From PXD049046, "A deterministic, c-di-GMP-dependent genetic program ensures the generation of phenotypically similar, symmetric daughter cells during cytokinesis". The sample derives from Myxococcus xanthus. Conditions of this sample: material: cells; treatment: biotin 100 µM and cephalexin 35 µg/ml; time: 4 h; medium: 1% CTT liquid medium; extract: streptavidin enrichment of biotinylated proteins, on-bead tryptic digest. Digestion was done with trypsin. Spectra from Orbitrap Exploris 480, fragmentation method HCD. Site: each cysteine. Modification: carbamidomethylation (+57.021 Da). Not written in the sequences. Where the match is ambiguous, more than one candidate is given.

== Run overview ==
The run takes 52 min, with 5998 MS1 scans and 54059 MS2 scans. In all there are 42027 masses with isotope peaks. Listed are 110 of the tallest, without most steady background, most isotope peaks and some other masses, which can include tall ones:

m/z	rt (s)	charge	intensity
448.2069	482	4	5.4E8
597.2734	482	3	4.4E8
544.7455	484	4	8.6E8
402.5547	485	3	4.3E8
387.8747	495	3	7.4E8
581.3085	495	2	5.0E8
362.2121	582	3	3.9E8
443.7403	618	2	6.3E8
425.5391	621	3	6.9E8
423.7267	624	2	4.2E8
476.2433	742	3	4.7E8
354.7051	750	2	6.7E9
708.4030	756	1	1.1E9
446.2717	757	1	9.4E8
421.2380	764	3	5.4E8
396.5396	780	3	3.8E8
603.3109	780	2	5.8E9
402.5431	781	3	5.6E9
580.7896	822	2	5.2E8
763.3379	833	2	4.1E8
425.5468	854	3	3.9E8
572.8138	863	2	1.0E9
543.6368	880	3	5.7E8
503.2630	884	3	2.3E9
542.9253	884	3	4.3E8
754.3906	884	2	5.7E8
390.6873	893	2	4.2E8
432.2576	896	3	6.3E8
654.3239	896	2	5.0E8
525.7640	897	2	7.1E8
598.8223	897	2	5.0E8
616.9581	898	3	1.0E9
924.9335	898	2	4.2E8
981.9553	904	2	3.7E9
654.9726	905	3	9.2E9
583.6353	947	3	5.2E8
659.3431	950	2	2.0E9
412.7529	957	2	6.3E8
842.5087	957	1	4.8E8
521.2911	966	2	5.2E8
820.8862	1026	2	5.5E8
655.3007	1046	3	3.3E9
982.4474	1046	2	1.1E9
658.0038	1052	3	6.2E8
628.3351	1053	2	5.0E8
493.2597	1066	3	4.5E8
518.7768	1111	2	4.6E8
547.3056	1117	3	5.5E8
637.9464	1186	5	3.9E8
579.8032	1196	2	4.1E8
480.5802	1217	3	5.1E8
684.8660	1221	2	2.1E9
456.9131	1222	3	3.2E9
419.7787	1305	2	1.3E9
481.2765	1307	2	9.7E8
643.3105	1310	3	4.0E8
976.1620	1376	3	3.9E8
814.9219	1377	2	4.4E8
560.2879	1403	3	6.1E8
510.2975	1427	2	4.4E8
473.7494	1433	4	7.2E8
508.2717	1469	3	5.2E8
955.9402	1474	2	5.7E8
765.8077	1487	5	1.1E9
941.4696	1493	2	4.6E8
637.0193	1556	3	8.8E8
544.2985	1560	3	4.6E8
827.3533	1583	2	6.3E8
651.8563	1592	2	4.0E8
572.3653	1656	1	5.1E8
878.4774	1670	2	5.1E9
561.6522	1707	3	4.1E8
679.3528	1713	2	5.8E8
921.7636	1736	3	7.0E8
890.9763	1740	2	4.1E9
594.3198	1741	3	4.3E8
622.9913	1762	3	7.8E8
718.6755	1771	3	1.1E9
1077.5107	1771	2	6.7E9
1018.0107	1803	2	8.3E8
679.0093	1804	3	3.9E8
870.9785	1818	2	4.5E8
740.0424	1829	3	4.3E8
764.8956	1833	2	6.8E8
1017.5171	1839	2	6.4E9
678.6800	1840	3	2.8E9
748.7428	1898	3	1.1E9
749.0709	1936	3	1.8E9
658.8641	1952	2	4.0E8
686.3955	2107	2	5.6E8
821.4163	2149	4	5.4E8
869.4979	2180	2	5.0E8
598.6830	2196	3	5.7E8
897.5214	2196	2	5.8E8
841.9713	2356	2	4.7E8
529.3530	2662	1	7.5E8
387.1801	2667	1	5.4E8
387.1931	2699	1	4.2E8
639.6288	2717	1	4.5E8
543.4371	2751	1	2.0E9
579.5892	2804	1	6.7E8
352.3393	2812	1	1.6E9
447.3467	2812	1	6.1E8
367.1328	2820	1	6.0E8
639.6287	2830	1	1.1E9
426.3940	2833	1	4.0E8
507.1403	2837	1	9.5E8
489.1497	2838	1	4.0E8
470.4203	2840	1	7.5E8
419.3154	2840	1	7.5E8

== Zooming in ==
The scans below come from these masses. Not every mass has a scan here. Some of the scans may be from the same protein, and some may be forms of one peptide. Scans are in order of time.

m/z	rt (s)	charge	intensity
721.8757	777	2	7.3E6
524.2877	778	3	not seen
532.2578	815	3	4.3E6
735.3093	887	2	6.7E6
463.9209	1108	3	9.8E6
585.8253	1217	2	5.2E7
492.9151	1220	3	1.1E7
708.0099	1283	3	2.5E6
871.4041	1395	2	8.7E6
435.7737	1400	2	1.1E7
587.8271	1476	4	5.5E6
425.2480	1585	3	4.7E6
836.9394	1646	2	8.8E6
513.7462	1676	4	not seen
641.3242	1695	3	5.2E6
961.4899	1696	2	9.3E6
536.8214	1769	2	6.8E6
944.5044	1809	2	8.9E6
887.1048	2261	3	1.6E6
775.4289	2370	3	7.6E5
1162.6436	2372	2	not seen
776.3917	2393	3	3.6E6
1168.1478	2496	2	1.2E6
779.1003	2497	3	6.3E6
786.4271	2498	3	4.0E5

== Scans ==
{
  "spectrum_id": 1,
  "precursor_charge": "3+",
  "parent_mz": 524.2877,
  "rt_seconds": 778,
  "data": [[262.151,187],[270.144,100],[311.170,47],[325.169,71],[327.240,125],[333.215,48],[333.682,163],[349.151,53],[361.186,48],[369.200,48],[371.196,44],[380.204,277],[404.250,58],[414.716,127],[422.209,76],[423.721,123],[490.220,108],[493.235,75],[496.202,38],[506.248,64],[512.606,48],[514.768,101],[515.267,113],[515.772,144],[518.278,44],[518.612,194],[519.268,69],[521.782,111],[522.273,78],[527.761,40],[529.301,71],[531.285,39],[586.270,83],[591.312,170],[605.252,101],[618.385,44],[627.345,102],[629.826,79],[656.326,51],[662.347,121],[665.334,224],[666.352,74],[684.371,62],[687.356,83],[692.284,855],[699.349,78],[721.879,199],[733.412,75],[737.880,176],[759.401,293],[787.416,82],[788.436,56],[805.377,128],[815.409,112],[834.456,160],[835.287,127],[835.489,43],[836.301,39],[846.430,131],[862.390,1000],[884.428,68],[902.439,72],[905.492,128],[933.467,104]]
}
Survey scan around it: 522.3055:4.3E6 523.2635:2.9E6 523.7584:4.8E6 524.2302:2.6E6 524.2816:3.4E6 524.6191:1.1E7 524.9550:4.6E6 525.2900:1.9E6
Peak labels: 333.215 (y3), 404.250 (y4), 618.385 (y6), 733.412 (y7), 834.456 (y8), 905.492 (y9), 521.782 (y10++), 629.826 (y12++), 665.334 (y13++), 721.879 (y14++), 529.301 (b5), 666.352 (b6), 333.682 (b6++), 369.200 (b7++), 527.761 (b10++), 656.326 (y13-H2O++), 325.169 (b6-NH3++), 518.278 (prec-H2O+++), 518.612 (prec-NH3+++)
Top candidate: KLASEHATDTIASVK
Assignment confidence: near certain, 99%
Probable second peptide in the scan: ALGISDEDAR (2+, m/z 523.76): 361.186 (y3), 605.252 (y5), 692.284 (y6), 862.390 (y8)

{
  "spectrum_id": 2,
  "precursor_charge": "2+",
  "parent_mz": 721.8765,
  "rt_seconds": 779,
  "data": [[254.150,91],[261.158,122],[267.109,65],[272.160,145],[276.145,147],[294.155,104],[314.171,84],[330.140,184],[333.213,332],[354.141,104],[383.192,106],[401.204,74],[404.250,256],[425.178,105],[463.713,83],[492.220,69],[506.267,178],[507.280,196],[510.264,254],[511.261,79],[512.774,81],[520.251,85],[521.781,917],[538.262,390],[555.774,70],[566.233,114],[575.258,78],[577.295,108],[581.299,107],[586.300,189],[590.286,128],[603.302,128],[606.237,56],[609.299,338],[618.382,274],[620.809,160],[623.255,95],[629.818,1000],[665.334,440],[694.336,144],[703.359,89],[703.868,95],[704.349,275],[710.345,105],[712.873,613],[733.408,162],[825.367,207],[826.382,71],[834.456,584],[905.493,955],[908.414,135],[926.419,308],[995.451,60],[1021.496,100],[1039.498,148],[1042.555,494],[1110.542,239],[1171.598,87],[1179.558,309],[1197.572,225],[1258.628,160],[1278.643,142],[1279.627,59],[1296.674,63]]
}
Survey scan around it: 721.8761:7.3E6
Relative to scan 1, the neutral mass is about 128.10 Da lighter. Shared peaks include scan 1's y4, y6, y7, y8, y9, y10++, y12++ and y13++. Shifted by that mass, divided by the ion's charge: that scan's b5 to 401.204 (b4 here), b6 to 538.262 (b5 here), b10++ to 463.713 (b9++ here).
Peak labels: 333.213 (y3), 404.250 (y4), 618.382 (y6), 733.408 (y7), 834.456 (y8), 905.493 (y9), 1042.555 (y10), 521.781 (y10++), 1171.598 (y11), 586.300 (y11++), 1258.628 (y12), 629.818 (y12++), 665.334 (y13++), 272.160 (b3), 401.204 (b4), 538.262 (b5), 609.299 (b6), 710.345 (b7), 825.367 (b8), 926.419 (b9), 463.713 (b9++), 1039.498 (b10), 520.251 (b10++), 1110.542 (b11), 555.774 (b11++), 1197.572 (b12), 512.774 (y10-H2O++), 577.295 (y11-H2O++), 620.809 (y12-H2O++), 254.150 (b3-H2O), 383.192 (b4-H2O), 908.414 (b9-H2O), 1021.496 (b10-H2O), 1179.558 (b12-H2O), 590.286 (b12-H2O++), 1278.643 (b13-H2O), 510.264 (a5), 581.299 (a6), 712.873 (prec-H2O++), 267.109 (internal-EH), 354.141 (internal-SEH), 425.178 (internal-ASEH)
Top candidate: LASEHATDTIASVK
Assignment confidence: near certain, 99%

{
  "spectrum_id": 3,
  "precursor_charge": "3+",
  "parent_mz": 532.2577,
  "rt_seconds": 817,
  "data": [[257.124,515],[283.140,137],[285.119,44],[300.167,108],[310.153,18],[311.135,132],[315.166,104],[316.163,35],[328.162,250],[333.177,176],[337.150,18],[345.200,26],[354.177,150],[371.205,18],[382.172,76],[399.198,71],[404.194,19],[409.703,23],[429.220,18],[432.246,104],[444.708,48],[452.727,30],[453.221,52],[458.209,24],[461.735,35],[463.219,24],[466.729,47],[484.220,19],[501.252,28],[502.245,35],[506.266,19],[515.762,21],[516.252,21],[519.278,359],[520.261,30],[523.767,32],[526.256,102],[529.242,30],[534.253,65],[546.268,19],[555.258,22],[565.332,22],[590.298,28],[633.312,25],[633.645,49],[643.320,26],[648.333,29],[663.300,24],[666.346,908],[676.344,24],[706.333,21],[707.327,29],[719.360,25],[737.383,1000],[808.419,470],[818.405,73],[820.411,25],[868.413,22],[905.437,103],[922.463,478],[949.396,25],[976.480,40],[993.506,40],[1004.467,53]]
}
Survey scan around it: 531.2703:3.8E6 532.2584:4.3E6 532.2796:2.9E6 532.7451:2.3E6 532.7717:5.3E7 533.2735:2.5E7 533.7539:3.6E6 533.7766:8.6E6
Peak labels: 565.332 (y5), 590.298 (y11++), 354.177 (y6-H2O++), 555.258 (b5-NH3), 526.256 (prec-H2O+++)
Top candidate: QGTERPGSGCFLGTK
Assignment confidence: toss-up, 60%
Probable second peptide in the scan: AANAAFSVEGK (2+, m/z 532.77): 257.124 (b3), 328.162 (b4), 333.177 (y3), 399.198 (b5), 432.246 (y4), 519.278 (y5), 546.268 (b6), 666.346 (y6), 737.383 (y7), 808.419 (y8), 922.463 (y9), 993.506 (y10)

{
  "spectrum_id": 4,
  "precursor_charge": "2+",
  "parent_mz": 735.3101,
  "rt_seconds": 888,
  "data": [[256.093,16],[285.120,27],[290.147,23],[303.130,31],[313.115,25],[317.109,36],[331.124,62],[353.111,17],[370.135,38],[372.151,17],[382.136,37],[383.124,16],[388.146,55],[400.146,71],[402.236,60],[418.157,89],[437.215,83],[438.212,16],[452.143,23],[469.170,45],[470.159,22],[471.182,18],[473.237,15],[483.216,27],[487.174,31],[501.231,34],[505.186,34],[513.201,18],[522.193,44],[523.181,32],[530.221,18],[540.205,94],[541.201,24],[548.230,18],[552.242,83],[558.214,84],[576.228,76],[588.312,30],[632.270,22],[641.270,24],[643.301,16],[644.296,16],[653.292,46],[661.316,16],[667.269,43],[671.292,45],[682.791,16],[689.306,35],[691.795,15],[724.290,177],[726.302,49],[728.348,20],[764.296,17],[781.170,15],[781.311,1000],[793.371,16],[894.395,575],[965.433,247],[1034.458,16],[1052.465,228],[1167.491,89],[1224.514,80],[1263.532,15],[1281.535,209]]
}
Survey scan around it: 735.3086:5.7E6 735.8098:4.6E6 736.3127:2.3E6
Peak labels: 290.147 (y2), 437.215 (y3), 552.242 (y4), 667.269 (y5), 724.290 (y6), 781.311 (y7), 894.395 (y8), 965.433 (y9), 483.216 (y9++), 1052.465 (y10), 1167.491 (y11), 1224.514 (y12), 1281.535 (y13), 641.270 (y13++), 691.795 (y14++), 303.130 (b4), 418.157 (b5), 505.186 (b6), 576.228 (b7), 689.306 (b8), 1034.458 (y10-H2O), 1263.532 (y13-H2O), 632.270 (y13-H2O++), 682.791 (y14-H2O++), 285.120 (b4-H2O), 400.146 (b5-H2O), 487.174 (b6-H2O), 558.214 (b7-H2O), 548.230 (a7), 661.316 (a8), 726.302 (prec-H2O++), 317.109 (internal-GGDS), 331.124 (internal-TGGD)
Top candidate: STGGDSALGGDDFDR
Assignment confidence: near certain, 99%

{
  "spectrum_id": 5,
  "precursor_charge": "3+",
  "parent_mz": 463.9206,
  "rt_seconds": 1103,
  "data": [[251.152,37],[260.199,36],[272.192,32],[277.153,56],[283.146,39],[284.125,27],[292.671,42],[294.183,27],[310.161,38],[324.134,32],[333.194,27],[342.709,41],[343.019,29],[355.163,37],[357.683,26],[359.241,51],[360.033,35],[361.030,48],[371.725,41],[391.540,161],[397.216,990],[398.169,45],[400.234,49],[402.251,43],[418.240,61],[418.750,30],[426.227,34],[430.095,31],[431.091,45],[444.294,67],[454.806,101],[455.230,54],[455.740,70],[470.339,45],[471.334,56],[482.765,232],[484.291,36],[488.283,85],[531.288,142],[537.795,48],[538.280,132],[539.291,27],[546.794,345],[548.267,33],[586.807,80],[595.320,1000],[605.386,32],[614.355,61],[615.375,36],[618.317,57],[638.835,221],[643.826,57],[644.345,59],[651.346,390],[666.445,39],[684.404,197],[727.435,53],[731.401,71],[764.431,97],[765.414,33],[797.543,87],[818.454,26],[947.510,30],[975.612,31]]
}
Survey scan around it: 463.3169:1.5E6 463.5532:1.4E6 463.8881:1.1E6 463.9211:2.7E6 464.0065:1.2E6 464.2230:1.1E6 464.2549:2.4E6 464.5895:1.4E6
Peak labels: 272.192 (y4++), 418.240 (y6++), 482.765 (y7++), 546.794 (y8++), 595.320 (y9++), 397.216 (y9+++), 638.835 (y10++), 426.227 (y10+++), 818.454 (y6-NH3), 538.280 (y8-NH3++), 586.807 (y9-NH3++), 355.163 (internal-PQE)
Top candidate: LSPQEYEVLRR
Assignment confidence: near certain, 99%

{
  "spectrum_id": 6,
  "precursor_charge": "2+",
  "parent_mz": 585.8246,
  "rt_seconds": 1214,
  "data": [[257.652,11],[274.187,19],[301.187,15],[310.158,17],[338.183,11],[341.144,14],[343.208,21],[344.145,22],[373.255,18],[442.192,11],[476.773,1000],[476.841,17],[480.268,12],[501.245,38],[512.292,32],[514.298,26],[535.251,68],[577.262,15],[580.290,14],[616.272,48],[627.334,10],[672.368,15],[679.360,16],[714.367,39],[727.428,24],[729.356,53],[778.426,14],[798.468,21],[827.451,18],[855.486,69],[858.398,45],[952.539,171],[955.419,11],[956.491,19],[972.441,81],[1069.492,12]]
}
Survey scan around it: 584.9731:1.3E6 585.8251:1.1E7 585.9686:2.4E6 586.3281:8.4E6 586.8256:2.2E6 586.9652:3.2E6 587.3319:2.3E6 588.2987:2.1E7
Peak labels: 274.187 (y2), 373.255 (y3), 727.428 (y4), 798.468 (y5), 855.486 (y6), 952.539 (y7), 476.773 (y7++), 512.292 (y8++), 580.290 (internal-PGAK[Biotin]), 679.360 (internal-PGAK[Biotin]V), 778.426 (internal-PGAK[Biotin]VV)
Top candidate: FAPGAK[Biotin]VVR
Assignment confidence: very likely, 90%

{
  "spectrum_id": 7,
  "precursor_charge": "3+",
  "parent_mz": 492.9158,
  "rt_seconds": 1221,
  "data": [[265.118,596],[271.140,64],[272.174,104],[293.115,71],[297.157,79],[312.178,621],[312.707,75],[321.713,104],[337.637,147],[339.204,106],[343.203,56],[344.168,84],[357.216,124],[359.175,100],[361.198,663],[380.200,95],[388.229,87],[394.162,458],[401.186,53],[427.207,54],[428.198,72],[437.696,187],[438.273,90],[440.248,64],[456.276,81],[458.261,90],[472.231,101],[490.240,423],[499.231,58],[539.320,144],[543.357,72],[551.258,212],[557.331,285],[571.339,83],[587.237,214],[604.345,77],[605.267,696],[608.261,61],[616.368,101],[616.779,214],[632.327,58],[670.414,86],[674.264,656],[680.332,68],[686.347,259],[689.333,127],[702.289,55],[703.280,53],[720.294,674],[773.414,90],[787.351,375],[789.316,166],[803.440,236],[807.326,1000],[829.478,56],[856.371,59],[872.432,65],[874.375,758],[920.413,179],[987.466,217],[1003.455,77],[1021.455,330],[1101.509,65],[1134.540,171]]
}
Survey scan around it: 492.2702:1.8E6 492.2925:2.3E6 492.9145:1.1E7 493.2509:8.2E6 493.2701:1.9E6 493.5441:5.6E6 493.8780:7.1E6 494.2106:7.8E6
Peak labels: 361.198 (y2), 490.240 (y3), 605.267 (y4), 720.294 (y5), 807.326 (y6), 920.413 (y7), 1021.455 (y8), 1134.540 (y9), 689.333 (y11++), 456.276 (b4), 557.331 (b5), 670.414 (b6), 344.168 (y2-NH3), 472.231 (y3-H2O), 702.289 (y5-H2O), 789.316 (y6-H2O), 1003.455 (y8-H2O), 680.332 (y11-H2O++), 438.273 (b4-H2O), 539.320 (b5-H2O), 357.216 (internal-DKL), 458.261 (internal-DKLT)
Top candidate: VDKLTLSDDEWR
Assignment confidence: near certain, 99%
Probable second peptide in the scan: DMMNLSLSCDHR (3+, m/z 493.54): 312.178 (y2), 427.207 (y3), 587.237 (y4), 674.264 (y5), 787.351 (y6), 987.466 (y8), 1101.509 (y9)

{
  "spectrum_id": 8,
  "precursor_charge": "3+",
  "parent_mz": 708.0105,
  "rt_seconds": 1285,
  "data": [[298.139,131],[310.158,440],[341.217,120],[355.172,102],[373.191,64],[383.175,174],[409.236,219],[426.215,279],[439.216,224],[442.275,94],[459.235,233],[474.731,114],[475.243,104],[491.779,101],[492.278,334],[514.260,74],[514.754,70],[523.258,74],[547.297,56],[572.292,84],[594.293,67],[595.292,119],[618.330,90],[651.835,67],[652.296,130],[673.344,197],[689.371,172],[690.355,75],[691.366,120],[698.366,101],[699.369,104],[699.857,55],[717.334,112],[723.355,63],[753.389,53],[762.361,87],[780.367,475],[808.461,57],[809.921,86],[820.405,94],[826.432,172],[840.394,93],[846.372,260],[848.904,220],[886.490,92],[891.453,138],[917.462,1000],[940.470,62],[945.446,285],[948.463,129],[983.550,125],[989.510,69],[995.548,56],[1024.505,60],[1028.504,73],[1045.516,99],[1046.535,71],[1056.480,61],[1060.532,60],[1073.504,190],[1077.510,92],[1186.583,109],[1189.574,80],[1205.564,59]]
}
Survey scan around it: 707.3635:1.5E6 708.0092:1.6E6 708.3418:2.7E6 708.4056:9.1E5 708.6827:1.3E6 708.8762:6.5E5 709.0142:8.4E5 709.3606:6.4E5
Peak labels: -
Top candidate: no peptide assigned

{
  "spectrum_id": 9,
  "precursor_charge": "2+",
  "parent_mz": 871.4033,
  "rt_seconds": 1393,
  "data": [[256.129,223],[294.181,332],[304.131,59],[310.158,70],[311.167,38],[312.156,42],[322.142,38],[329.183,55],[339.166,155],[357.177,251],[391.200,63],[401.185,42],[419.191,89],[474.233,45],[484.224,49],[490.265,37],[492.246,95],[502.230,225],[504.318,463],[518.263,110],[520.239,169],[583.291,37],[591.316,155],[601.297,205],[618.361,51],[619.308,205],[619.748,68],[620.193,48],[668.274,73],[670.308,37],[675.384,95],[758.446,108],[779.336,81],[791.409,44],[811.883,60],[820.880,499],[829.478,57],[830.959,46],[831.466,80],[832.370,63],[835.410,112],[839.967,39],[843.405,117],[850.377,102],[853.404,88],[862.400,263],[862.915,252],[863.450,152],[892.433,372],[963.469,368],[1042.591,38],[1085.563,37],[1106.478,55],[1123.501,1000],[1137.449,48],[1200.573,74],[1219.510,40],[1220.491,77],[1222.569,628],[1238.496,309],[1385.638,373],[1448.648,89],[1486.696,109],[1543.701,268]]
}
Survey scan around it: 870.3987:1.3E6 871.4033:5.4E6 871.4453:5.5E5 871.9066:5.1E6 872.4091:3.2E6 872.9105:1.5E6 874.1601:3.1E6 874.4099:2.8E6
Peak labels: 294.181 (y2), 504.318 (y4), 618.361 (y5), 675.384 (y6), 835.410 (y7), 892.433 (y8), 963.469 (y9), 1123.501 (y10), 1222.569 (y11), 1385.638 (y12), 1486.696 (y13), 1543.701 (y14), 820.880 (y15++), 256.129 (b3), 357.177 (b4), 520.239 (b5), 619.308 (b6), 779.336 (b7), 850.377 (b8), 1238.496 (b12), 1106.478 (y10-NH3), 811.883 (y15-H2O++), 339.166 (b4-H2O), 502.230 (b5-H2O), 601.297 (b6-H2O), 832.370 (b8-H2O), 1220.491 (b12-H2O), 329.183 (a4), 492.246 (a5), 591.316 (a6), 862.400 (prec-H2O++), 304.131 (internal-GTY-H2O), 322.142 (internal-GTY), 419.191 (internal-PGTY), 518.263 (internal-PGTYV)
Top candidate: TPGTYVCAGCGNPLFK
Assignment confidence: near certain, 99%

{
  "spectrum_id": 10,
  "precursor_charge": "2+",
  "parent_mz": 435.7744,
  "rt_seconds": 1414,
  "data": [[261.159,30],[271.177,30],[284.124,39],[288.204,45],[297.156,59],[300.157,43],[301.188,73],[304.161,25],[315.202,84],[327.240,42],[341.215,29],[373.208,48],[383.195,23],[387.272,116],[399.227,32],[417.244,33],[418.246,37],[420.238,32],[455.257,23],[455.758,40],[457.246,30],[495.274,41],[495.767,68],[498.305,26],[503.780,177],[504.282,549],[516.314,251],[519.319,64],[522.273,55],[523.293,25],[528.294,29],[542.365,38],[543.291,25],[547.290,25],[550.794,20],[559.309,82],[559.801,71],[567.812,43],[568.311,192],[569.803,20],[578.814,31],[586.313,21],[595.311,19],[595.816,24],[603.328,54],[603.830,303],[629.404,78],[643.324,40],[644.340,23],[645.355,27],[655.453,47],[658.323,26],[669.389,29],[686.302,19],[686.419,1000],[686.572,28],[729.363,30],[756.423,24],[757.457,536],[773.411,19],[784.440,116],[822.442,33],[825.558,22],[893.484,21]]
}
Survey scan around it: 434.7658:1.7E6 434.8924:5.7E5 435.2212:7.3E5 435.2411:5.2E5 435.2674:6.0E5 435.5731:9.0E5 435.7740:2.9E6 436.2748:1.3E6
Peak labels: 288.204 (y2), 387.272 (y3), 516.314 (y4), 629.404 (y5), 315.202 (y5++), 686.419 (y6), 757.457 (y7), 271.177 (y2-NH3), 498.305 (y4-H2O), 669.389 (y6-NH3), 300.157 (internal-GLE), 399.227 (internal-GLEV)
Top candidate: LAGLEVLR
Assignment confidence: near certain, 99%

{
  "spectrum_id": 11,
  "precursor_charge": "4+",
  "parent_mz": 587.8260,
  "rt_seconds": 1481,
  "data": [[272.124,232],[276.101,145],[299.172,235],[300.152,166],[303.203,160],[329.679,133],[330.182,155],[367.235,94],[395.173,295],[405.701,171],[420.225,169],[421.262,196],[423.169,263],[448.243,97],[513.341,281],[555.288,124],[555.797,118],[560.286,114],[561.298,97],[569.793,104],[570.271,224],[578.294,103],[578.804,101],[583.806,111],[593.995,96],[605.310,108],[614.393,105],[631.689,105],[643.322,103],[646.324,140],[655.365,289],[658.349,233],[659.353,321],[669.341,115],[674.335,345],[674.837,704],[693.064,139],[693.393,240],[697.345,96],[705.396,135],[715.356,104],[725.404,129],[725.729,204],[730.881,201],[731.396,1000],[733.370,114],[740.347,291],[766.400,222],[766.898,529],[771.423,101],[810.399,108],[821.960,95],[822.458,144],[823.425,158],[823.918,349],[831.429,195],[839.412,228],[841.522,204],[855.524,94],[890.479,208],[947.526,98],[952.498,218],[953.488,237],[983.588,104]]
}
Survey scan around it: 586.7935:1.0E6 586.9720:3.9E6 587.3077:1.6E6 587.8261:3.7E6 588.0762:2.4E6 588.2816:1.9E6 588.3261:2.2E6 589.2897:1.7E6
Peak labels: 303.203 (y3), 513.341 (y5), 614.393 (y6), 855.524 (y8), 983.588 (y9), 771.423 (y14++), 821.960 (y15++), 890.479 (y16++), 593.995 (y16+++), 631.689 (y17+++), 655.365 (y18+++), 693.064 (y19+++), 731.396 (y20+++), 272.124 (b3), 674.837 (b13-NH3++), 367.235 (internal-PLVG), 693.393 (y19+++ M+1), 822.458 (y15++ M+1)
Top candidate: GVDLALHTHVNHAQQLTPLVGK
Assignment confidence: near certain, 99%

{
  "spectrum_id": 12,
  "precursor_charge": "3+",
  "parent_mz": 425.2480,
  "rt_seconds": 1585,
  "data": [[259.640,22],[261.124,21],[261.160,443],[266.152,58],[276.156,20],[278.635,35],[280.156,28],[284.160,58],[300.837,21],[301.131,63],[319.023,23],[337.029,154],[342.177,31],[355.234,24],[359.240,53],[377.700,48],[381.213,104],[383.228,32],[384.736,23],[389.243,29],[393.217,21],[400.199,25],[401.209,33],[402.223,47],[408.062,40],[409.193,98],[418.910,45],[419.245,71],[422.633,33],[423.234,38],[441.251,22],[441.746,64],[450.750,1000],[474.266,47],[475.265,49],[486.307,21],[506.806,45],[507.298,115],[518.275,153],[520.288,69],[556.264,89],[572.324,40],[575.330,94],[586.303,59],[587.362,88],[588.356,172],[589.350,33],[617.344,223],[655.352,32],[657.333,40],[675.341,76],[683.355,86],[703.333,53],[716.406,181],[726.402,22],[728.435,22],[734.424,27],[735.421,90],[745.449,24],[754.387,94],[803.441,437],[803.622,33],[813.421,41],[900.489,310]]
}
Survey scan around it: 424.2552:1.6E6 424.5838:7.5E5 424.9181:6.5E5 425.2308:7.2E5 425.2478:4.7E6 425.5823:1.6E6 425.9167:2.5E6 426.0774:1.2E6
Peak labels: 381.213 (y3), 518.275 (y4), 259.640 (y4++), 617.344 (y5), 716.406 (y6), 803.441 (y7), 402.223 (y7++), 900.489 (y8), 450.750 (y8++), 300.837 (y8+++), 507.298 (y9++), 261.160 (b2), 393.217 (y7-H2O++), 441.746 (y8-H2O++), 419.245 (prec-H2O+++), 266.152 (internal-PSV-H2O), 284.160 (internal-PSV), 301.131 (internal-HY), 383.228 (internal-PSVV), 400.199 (internal-VHY), 423.234 (internal-SVVH), 520.288 (internal-PSVVH), 683.355 (internal-PSVVHY)
Top candidate: LFLPSVVHYAK
Assignment confidence: near certain, 99%

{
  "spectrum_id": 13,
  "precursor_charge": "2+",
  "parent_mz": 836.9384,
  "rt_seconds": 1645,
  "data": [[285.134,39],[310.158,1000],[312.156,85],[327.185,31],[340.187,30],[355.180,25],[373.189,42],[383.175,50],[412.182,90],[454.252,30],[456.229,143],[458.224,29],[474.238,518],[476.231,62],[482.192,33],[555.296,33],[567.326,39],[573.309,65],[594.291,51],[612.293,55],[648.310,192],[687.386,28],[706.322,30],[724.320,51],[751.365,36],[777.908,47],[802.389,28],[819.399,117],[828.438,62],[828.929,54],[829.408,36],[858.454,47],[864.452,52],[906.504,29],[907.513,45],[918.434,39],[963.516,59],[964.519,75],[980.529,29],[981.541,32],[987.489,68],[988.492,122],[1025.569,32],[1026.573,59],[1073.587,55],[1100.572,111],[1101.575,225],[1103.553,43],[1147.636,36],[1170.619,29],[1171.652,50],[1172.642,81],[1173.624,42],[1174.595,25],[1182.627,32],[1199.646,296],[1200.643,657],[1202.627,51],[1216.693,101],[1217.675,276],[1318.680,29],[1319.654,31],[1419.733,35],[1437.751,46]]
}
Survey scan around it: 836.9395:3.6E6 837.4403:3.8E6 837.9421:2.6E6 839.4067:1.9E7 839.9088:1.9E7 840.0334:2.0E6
Peak labels: 474.238 (y2), 573.309 (y3), 1025.569 (y7), 648.310 (b6), 373.189 (b7++), 858.454 (b8), 987.489 (b9), 1100.572 (b10), 1199.646 (b11), 456.229 (y2-H2O), 555.296 (y3-H2O), 1171.652 (a11), 340.187 (internal-PLE), 412.182 (internal-PEGQ)
Top candidate: HVPEGQPLELVK[Biotin]T
Assignment confidence: very likely, 90%

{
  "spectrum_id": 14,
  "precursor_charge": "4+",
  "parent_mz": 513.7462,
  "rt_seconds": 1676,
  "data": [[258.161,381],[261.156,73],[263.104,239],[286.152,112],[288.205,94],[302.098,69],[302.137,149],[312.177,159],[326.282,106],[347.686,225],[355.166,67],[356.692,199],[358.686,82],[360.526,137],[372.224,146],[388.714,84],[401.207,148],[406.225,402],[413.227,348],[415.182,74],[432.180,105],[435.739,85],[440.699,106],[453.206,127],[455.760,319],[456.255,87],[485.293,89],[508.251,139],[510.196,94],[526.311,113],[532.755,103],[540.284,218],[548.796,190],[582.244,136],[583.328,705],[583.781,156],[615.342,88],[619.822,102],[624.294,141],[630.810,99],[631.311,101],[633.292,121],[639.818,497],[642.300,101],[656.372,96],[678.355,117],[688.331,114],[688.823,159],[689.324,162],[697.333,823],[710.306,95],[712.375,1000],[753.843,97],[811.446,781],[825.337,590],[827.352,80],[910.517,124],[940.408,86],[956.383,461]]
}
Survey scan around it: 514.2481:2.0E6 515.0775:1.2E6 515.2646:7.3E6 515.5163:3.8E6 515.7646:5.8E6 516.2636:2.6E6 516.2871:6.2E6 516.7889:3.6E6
Peak labels: 312.177 (y2), 413.227 (y3), 526.311 (y4), 583.328 (y5), 712.375 (y6), 356.692 (y6++), 811.446 (y7), 406.225 (y7++), 910.517 (y8), 455.760 (y8++), 548.796 (y9++), 453.206 (b4), 582.244 (b5), 710.306 (b6), 825.337 (b7), 956.383 (b8), 347.686 (y6-H2O++), 540.284 (y9-NH3++), 401.207 (internal-EGLT), 508.251 (internal-LHEQ), 510.196 (internal-HEQD)
Top candidate: DSLHEQDMWVVEGLTHR
Assignment confidence: near certain, 99%

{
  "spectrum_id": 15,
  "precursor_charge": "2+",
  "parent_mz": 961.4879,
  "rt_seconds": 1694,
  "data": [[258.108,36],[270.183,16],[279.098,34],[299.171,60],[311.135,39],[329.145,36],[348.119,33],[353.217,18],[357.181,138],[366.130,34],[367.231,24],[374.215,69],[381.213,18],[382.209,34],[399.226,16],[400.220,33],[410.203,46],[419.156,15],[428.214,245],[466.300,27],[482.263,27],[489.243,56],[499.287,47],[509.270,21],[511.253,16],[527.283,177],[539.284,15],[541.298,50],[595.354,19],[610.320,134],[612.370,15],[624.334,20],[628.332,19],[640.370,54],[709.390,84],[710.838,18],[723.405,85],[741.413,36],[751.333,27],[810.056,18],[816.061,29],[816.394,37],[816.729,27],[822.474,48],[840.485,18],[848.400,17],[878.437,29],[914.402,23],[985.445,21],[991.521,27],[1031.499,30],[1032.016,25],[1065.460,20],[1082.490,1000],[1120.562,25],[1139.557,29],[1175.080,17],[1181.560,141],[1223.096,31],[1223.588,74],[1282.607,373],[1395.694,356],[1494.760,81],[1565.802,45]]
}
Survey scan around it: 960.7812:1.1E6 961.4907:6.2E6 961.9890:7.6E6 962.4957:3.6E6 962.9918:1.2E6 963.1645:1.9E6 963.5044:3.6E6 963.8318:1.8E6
Peak labels: 374.215 (y3), 489.243 (y4), 751.333 (y6), 914.402 (y7), 985.445 (y8), 1082.490 (y9), 1181.560 (y10), 1282.607 (y11), 1395.694 (y12), 1494.760 (y13), 1565.802 (y14), 357.181 (b3), 428.214 (b4), 527.283 (b5), 640.370 (b6), 741.413 (b7), 840.485 (b8), 1065.460 (y9-NH3), 410.203 (b4-H2O), 509.270 (b5-H2O), 723.405 (b7-H2O), 822.474 (b8-H2O), 400.220 (a4), 499.287 (a5), 612.370 (a6), 258.108 (internal-EQ), 299.171 (internal-QAV), 311.135 (internal-EQA-H2O), 329.145 (internal-EQA)
Top candidate: VEQAVITVPAYFDDAQR
Assignment confidence: near certain, 99%

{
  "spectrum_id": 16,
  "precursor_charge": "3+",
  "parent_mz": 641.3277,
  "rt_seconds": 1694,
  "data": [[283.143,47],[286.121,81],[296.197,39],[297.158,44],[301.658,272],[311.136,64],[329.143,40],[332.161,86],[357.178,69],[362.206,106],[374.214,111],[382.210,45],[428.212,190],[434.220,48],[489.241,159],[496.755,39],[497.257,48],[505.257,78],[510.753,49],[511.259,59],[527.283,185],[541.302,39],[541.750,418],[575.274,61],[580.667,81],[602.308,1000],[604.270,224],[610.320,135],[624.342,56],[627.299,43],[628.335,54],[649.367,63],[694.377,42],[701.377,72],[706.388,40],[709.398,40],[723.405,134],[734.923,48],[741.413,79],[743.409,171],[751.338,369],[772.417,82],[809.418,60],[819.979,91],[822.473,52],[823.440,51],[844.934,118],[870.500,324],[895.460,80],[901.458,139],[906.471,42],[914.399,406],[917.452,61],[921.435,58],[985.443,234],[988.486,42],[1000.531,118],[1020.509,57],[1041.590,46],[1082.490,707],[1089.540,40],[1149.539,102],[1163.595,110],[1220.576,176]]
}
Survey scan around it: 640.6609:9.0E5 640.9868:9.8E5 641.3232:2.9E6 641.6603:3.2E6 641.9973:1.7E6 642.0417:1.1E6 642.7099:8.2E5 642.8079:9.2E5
Same neutral mass as scan 15, in a different charge state and at about the same time. Recurring here: scan 15's b5, b7, y3, y4, y6, y7, y8 and y9.
Peak labels: 374.214 (y3), 489.241 (y4), 604.270 (y5), 751.338 (y6), 914.399 (y7), 985.443 (y8), 1082.490 (y9), 541.750 (y9++), 357.178 (b3), 428.212 (b4), 527.283 (b5), 741.413 (b7), 723.405 (b7-H2O), 822.473 (b8-H2O), 311.136 (internal-EQA-H2O), 329.143 (internal-EQA), 332.161 (internal-PAY)
Top candidate: VEQAVITVPAYFDDAQR
Assignment confidence: near certain, 98%

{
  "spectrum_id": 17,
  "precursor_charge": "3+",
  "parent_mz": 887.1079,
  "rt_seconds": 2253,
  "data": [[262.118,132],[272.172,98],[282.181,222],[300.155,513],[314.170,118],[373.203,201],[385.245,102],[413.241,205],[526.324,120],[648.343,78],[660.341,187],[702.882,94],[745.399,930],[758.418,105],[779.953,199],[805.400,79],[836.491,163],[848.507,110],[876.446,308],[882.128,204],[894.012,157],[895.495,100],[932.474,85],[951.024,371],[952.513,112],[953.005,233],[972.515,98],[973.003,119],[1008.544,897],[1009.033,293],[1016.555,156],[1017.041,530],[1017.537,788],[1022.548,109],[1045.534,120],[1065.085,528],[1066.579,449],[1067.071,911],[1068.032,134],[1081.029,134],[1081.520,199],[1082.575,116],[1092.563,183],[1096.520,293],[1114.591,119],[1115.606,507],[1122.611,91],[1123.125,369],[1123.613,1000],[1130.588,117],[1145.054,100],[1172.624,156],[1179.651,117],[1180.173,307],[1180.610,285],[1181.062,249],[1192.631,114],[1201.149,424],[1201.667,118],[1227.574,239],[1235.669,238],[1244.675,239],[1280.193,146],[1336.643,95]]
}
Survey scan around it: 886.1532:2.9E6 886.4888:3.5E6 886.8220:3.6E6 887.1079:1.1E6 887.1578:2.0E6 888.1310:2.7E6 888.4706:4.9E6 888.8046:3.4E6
Peak labels: 272.172 (y2), 648.343 (y6), 745.399 (y7), 373.203 (y7++), 876.446 (y8), 1096.520 (y10), 1227.574 (y11), 1081.029 (y19++), 1145.054 (y20++), 660.341 (b12++), 282.181 (b3-H2O)
Top candidate: LSVAQAQQLQHDIMGYMPGFATPR
Assignment confidence: very likely, 90%

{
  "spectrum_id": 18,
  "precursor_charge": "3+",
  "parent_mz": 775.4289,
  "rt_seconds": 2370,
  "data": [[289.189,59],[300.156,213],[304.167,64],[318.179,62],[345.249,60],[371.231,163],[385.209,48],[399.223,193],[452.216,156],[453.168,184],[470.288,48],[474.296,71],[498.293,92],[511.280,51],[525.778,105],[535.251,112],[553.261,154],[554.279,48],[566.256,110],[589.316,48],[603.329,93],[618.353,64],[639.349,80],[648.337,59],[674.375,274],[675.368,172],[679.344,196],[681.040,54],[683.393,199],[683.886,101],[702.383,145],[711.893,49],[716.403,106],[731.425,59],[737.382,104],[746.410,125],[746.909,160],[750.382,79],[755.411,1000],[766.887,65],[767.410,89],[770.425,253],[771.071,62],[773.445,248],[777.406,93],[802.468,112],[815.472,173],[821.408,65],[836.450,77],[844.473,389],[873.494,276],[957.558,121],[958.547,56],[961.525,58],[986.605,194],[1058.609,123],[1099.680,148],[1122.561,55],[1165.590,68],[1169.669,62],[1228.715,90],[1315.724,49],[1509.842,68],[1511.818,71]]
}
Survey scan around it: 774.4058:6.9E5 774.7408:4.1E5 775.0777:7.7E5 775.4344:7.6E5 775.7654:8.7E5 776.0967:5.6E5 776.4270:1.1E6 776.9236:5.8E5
Peak labels: 345.249 (y3), 474.296 (y4), 603.329 (y5), 674.375 (y6), 773.445 (y7), 844.473 (y8), 957.558 (y9), 1058.609 (y10), 1315.724 (y12), 1509.842 (y14), 755.411 (y14++), 300.156 (b3), 399.223 (b4), 498.293 (b5), 702.383 (b7), 815.472 (b8), 470.288 (y9-H2O++), 746.410 (y14-H2O++), 746.909 (y14-NH3++), 371.231 (a4), 304.167 (internal-VGF), 318.179 (internal-GFI), 385.209 (internal-ADVV), 452.216 (internal-PPEQ), 553.261 (internal-PPEQT)
Top candidate: LADVVGFIPPEQTLAVAEEVVK
Assignment confidence: near certain, 99%
Probable second peptide in the scan: GEHELLAALESIAAK (2+, m/z 776.42): 289.189 (y3), 566.256 (b5), 679.344 (b6), 731.425 (y7), 750.382 (b7), 802.468 (y8), 1099.680 (y11), 1228.715 (y12)

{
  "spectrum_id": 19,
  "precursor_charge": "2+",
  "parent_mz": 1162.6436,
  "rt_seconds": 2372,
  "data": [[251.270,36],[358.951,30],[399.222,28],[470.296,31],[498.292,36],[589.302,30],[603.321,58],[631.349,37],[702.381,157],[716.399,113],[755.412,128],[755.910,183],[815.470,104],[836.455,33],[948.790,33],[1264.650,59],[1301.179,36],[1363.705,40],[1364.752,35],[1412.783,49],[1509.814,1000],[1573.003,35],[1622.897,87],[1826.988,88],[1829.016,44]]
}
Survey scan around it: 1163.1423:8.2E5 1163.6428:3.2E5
The same neutral mass as scan 18, at another charge and at about the same time. Recurring here: that scan's b4, b5, b7, b8, y14 and y14++.
Peak labels: 1509.814 (y14), 755.412 (y14++), 1622.897 (y15), 1826.988 (y17), 399.222 (b4), 498.292 (b5), 702.381 (b7), 815.470 (b8), 470.296 (a5), 755.910 (y14++ M+1)
Top candidate: LADVVGFIPPEQTLAVAEEVVK
Assignment confidence: toss-up, 60%

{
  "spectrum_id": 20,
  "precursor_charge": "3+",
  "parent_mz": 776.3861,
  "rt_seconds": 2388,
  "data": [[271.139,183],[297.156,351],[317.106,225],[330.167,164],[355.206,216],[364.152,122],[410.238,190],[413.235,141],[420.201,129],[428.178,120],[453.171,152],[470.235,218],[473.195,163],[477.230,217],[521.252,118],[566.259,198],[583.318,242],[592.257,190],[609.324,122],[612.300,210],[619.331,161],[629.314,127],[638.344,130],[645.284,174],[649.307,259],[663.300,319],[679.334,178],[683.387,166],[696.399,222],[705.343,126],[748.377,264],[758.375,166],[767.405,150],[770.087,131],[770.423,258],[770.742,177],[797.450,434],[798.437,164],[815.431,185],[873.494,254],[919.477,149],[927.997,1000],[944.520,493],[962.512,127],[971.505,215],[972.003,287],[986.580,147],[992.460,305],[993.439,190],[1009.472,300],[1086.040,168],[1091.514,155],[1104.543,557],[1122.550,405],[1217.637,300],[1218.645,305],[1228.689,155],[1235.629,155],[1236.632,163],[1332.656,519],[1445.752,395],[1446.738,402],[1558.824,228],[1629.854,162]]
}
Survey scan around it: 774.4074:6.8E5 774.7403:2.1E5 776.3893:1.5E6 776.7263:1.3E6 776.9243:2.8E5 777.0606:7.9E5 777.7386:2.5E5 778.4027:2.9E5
Peak labels: 355.206 (y3), 470.235 (y4), 583.318 (y5), 696.399 (y6), 797.450 (y7), 944.520 (y8), 1104.543 (y9), 1217.637 (y10), 609.324 (y10++), 1332.656 (y11), 1445.752 (y12), 1558.824 (y13), 1629.854 (y14), 815.431 (y14++), 927.997 (y16++), 971.505 (y17++), 1086.040 (y19++), 271.139 (b3), 473.195 (b5), 919.477 (y16-NH3++), 962.512 (y17-H2O++), 297.156 (internal-PQA), 317.106 (internal-NDS), 410.238 (internal-PQAL), 413.235 (internal-ALLD), 428.178 (internal-DSPQ), 638.344 (internal-PQALLD), 972.003 (y17++ M+1), 1218.645 (y10 M+1)
Top candidate: GVNDSPQALLDLCFTLLDHAK
Assignment confidence: very likely, 90%

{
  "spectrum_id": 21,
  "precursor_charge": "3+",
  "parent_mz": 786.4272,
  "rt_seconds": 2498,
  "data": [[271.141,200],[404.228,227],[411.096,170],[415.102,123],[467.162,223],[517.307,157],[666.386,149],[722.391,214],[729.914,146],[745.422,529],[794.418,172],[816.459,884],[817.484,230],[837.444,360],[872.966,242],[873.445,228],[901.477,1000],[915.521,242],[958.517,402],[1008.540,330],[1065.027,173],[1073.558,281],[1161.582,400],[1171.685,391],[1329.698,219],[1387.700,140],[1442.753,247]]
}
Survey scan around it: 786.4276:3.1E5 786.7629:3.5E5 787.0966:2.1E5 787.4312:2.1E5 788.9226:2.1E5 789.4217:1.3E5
Peak labels: 404.228 (y4), 517.307 (y5), 745.422 (y7), 816.459 (y8), 915.521 (y9), 837.444 (y17++), 872.966 (y18++), 901.477 (y19++), 1008.540 (y21++), 1161.582 (b12), 1442.753 (b15), 666.386 (b7-H2O)
Top candidate: VLETLGASEAPAPALVAEVLAASR + a sodium ion in place of a proton (+21.982 Da) (site open)
Assignment confidence: toss-up, 40%

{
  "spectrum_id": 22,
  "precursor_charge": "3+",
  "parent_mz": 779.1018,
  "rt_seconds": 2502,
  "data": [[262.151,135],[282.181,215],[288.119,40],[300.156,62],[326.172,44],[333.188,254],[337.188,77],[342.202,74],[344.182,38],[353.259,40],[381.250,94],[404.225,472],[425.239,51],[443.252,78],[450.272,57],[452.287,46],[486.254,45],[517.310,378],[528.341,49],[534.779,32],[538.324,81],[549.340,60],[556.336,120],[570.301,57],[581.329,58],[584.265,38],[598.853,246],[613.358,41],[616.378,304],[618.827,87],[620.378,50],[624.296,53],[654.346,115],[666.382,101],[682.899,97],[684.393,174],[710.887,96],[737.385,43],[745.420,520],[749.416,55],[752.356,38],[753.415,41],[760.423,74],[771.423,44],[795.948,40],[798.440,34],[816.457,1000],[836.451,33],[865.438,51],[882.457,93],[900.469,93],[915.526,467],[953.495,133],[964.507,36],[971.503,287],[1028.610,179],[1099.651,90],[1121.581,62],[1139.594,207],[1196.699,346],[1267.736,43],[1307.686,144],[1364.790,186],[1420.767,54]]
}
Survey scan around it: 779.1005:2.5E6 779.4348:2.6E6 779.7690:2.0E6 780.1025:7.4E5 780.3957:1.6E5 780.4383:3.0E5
Peak labels: 262.151 (y2), 333.188 (y3), 404.225 (y4), 517.310 (y5), 616.378 (y6), 745.420 (y7), 816.457 (y8), 915.526 (y9), 1028.610 (y10), 1099.651 (y11), 1196.699 (y12), 598.853 (y12++), 1267.736 (y13), 1364.790 (y14), 682.899 (y14++), 342.202 (b3), 443.252 (b4), 556.336 (b5), 613.358 (b6), 684.393 (b7), 771.423 (b8), 900.469 (b9), 971.503 (b10), 1139.594 (b12), 1307.686 (b14), 1420.767 (b15), 798.440 (y8-H2O), 425.239 (b4-H2O), 538.324 (b5-H2O), 666.382 (b7-H2O), 753.415 (b8-H2O), 882.457 (b9-H2O), 953.495 (b10-H2O), 1121.581 (b12-H2O), 528.341 (a5), 282.181 (internal-PAL), 288.119 (internal-ASE), 300.156 (internal-VAE), 326.172 (internal-LET-H2O), 337.188 (internal-APAP), 344.182 (internal-LET), 381.250 (internal-PALV), 450.272 (internal-PAPAL), 452.287 (internal-PALVA), 549.340 (internal-PAPALV), 581.329 (internal-PALVAE)
Top candidate: VLETLGASEAPAPALVAEVLAASR
Assignment confidence: near certain, 99%

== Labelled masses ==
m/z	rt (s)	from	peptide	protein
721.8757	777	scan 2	LASEHATDTIASVK	hscA
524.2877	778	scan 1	KLASEHATDTIASVK	hscA
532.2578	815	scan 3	QGTERPGSGCFLGTK (uncertain)	msrB, if the peptide is right
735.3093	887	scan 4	STGGDSALGGDDFDR	hscA
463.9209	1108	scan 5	LSPQEYEVLRR	msrB
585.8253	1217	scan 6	FAPGAK[Biotin]VVR	hscA
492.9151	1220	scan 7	VDKLTLSDDEWR	msrB
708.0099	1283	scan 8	unlabelled	-
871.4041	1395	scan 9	TPGTYVCAGCGNPLFK	msrB
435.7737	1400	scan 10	LAGLEVLR	hscA
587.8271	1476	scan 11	GVDLALHTHVNHAQQLTPLVGK	L-lysine 2,3-aminomutase (Q1D3A8)
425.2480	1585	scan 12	LFLPSVVHYAK	hscA
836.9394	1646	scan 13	HVPEGQPLELVK[Biotin]T	msrB
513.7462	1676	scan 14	DSLHEQDMWVVEGLTHR	L-lysine 2,3-aminomutase (Q1D3A8)
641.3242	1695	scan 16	VEQAVITVPAYFDDAQR	hscA
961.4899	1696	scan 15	VEQAVITVPAYFDDAQR	hscA
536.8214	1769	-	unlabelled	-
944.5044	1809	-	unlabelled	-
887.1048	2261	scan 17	LSVAQAQQLQHDIMGYMPGFATPR	L-lysine 2,3-aminomutase (Q1D3A8)
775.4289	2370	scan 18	LADVVGFIPPEQTLAVAEEVVK	cysI
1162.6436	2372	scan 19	LADVVGFIPPEQTLAVAEEVVK (uncertain)	cysI, if the peptide is right
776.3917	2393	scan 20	GVNDSPQALLDLCFTLLDHAK	L-lysine 2,3-aminomutase (Q1D3A8)
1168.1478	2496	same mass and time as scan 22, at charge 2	VLETLGASEAPAPALVAEVLAASR	hscA
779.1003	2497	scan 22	VLETLGASEAPAPALVAEVLAASR	hscA
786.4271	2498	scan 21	VLETLGASEAPAPALVAEVLAASR + a sodium ion in place of a proton (+21.982 Da) (site open) (only a guess)	hscA, if the peptide is right

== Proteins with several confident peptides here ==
- Scans 1, 2, 4, 6, 10, 12, 15, 16 and 22: 8 peptides of Chaperone protein HscA homolog (hscA, Q1D2G2). These scans cover residues 50-60, 72-86, 106-114, 148-164, 173-180, 228-242 and 248-271 of its 615 residues. Scan 21 may belong here too.
- Scans 5, 7, 9 and 13: 4 peptides of Peptide methionine sulfoxide reductase MsrB (msrB, Q1D9V3). These scans cover residues 2-13, 16-26, 42-57 and 128-140 of its 140 residues. Scan 3 may belong here too.
- Scans 11, 14, 17 and 20: 4 peptides of L-lysine 2,3-aminomutase (MXAN_4699, Q1D3A8). These scans cover residues 135-151, 278-299, 321-341 and 361-384 of its 456 residues.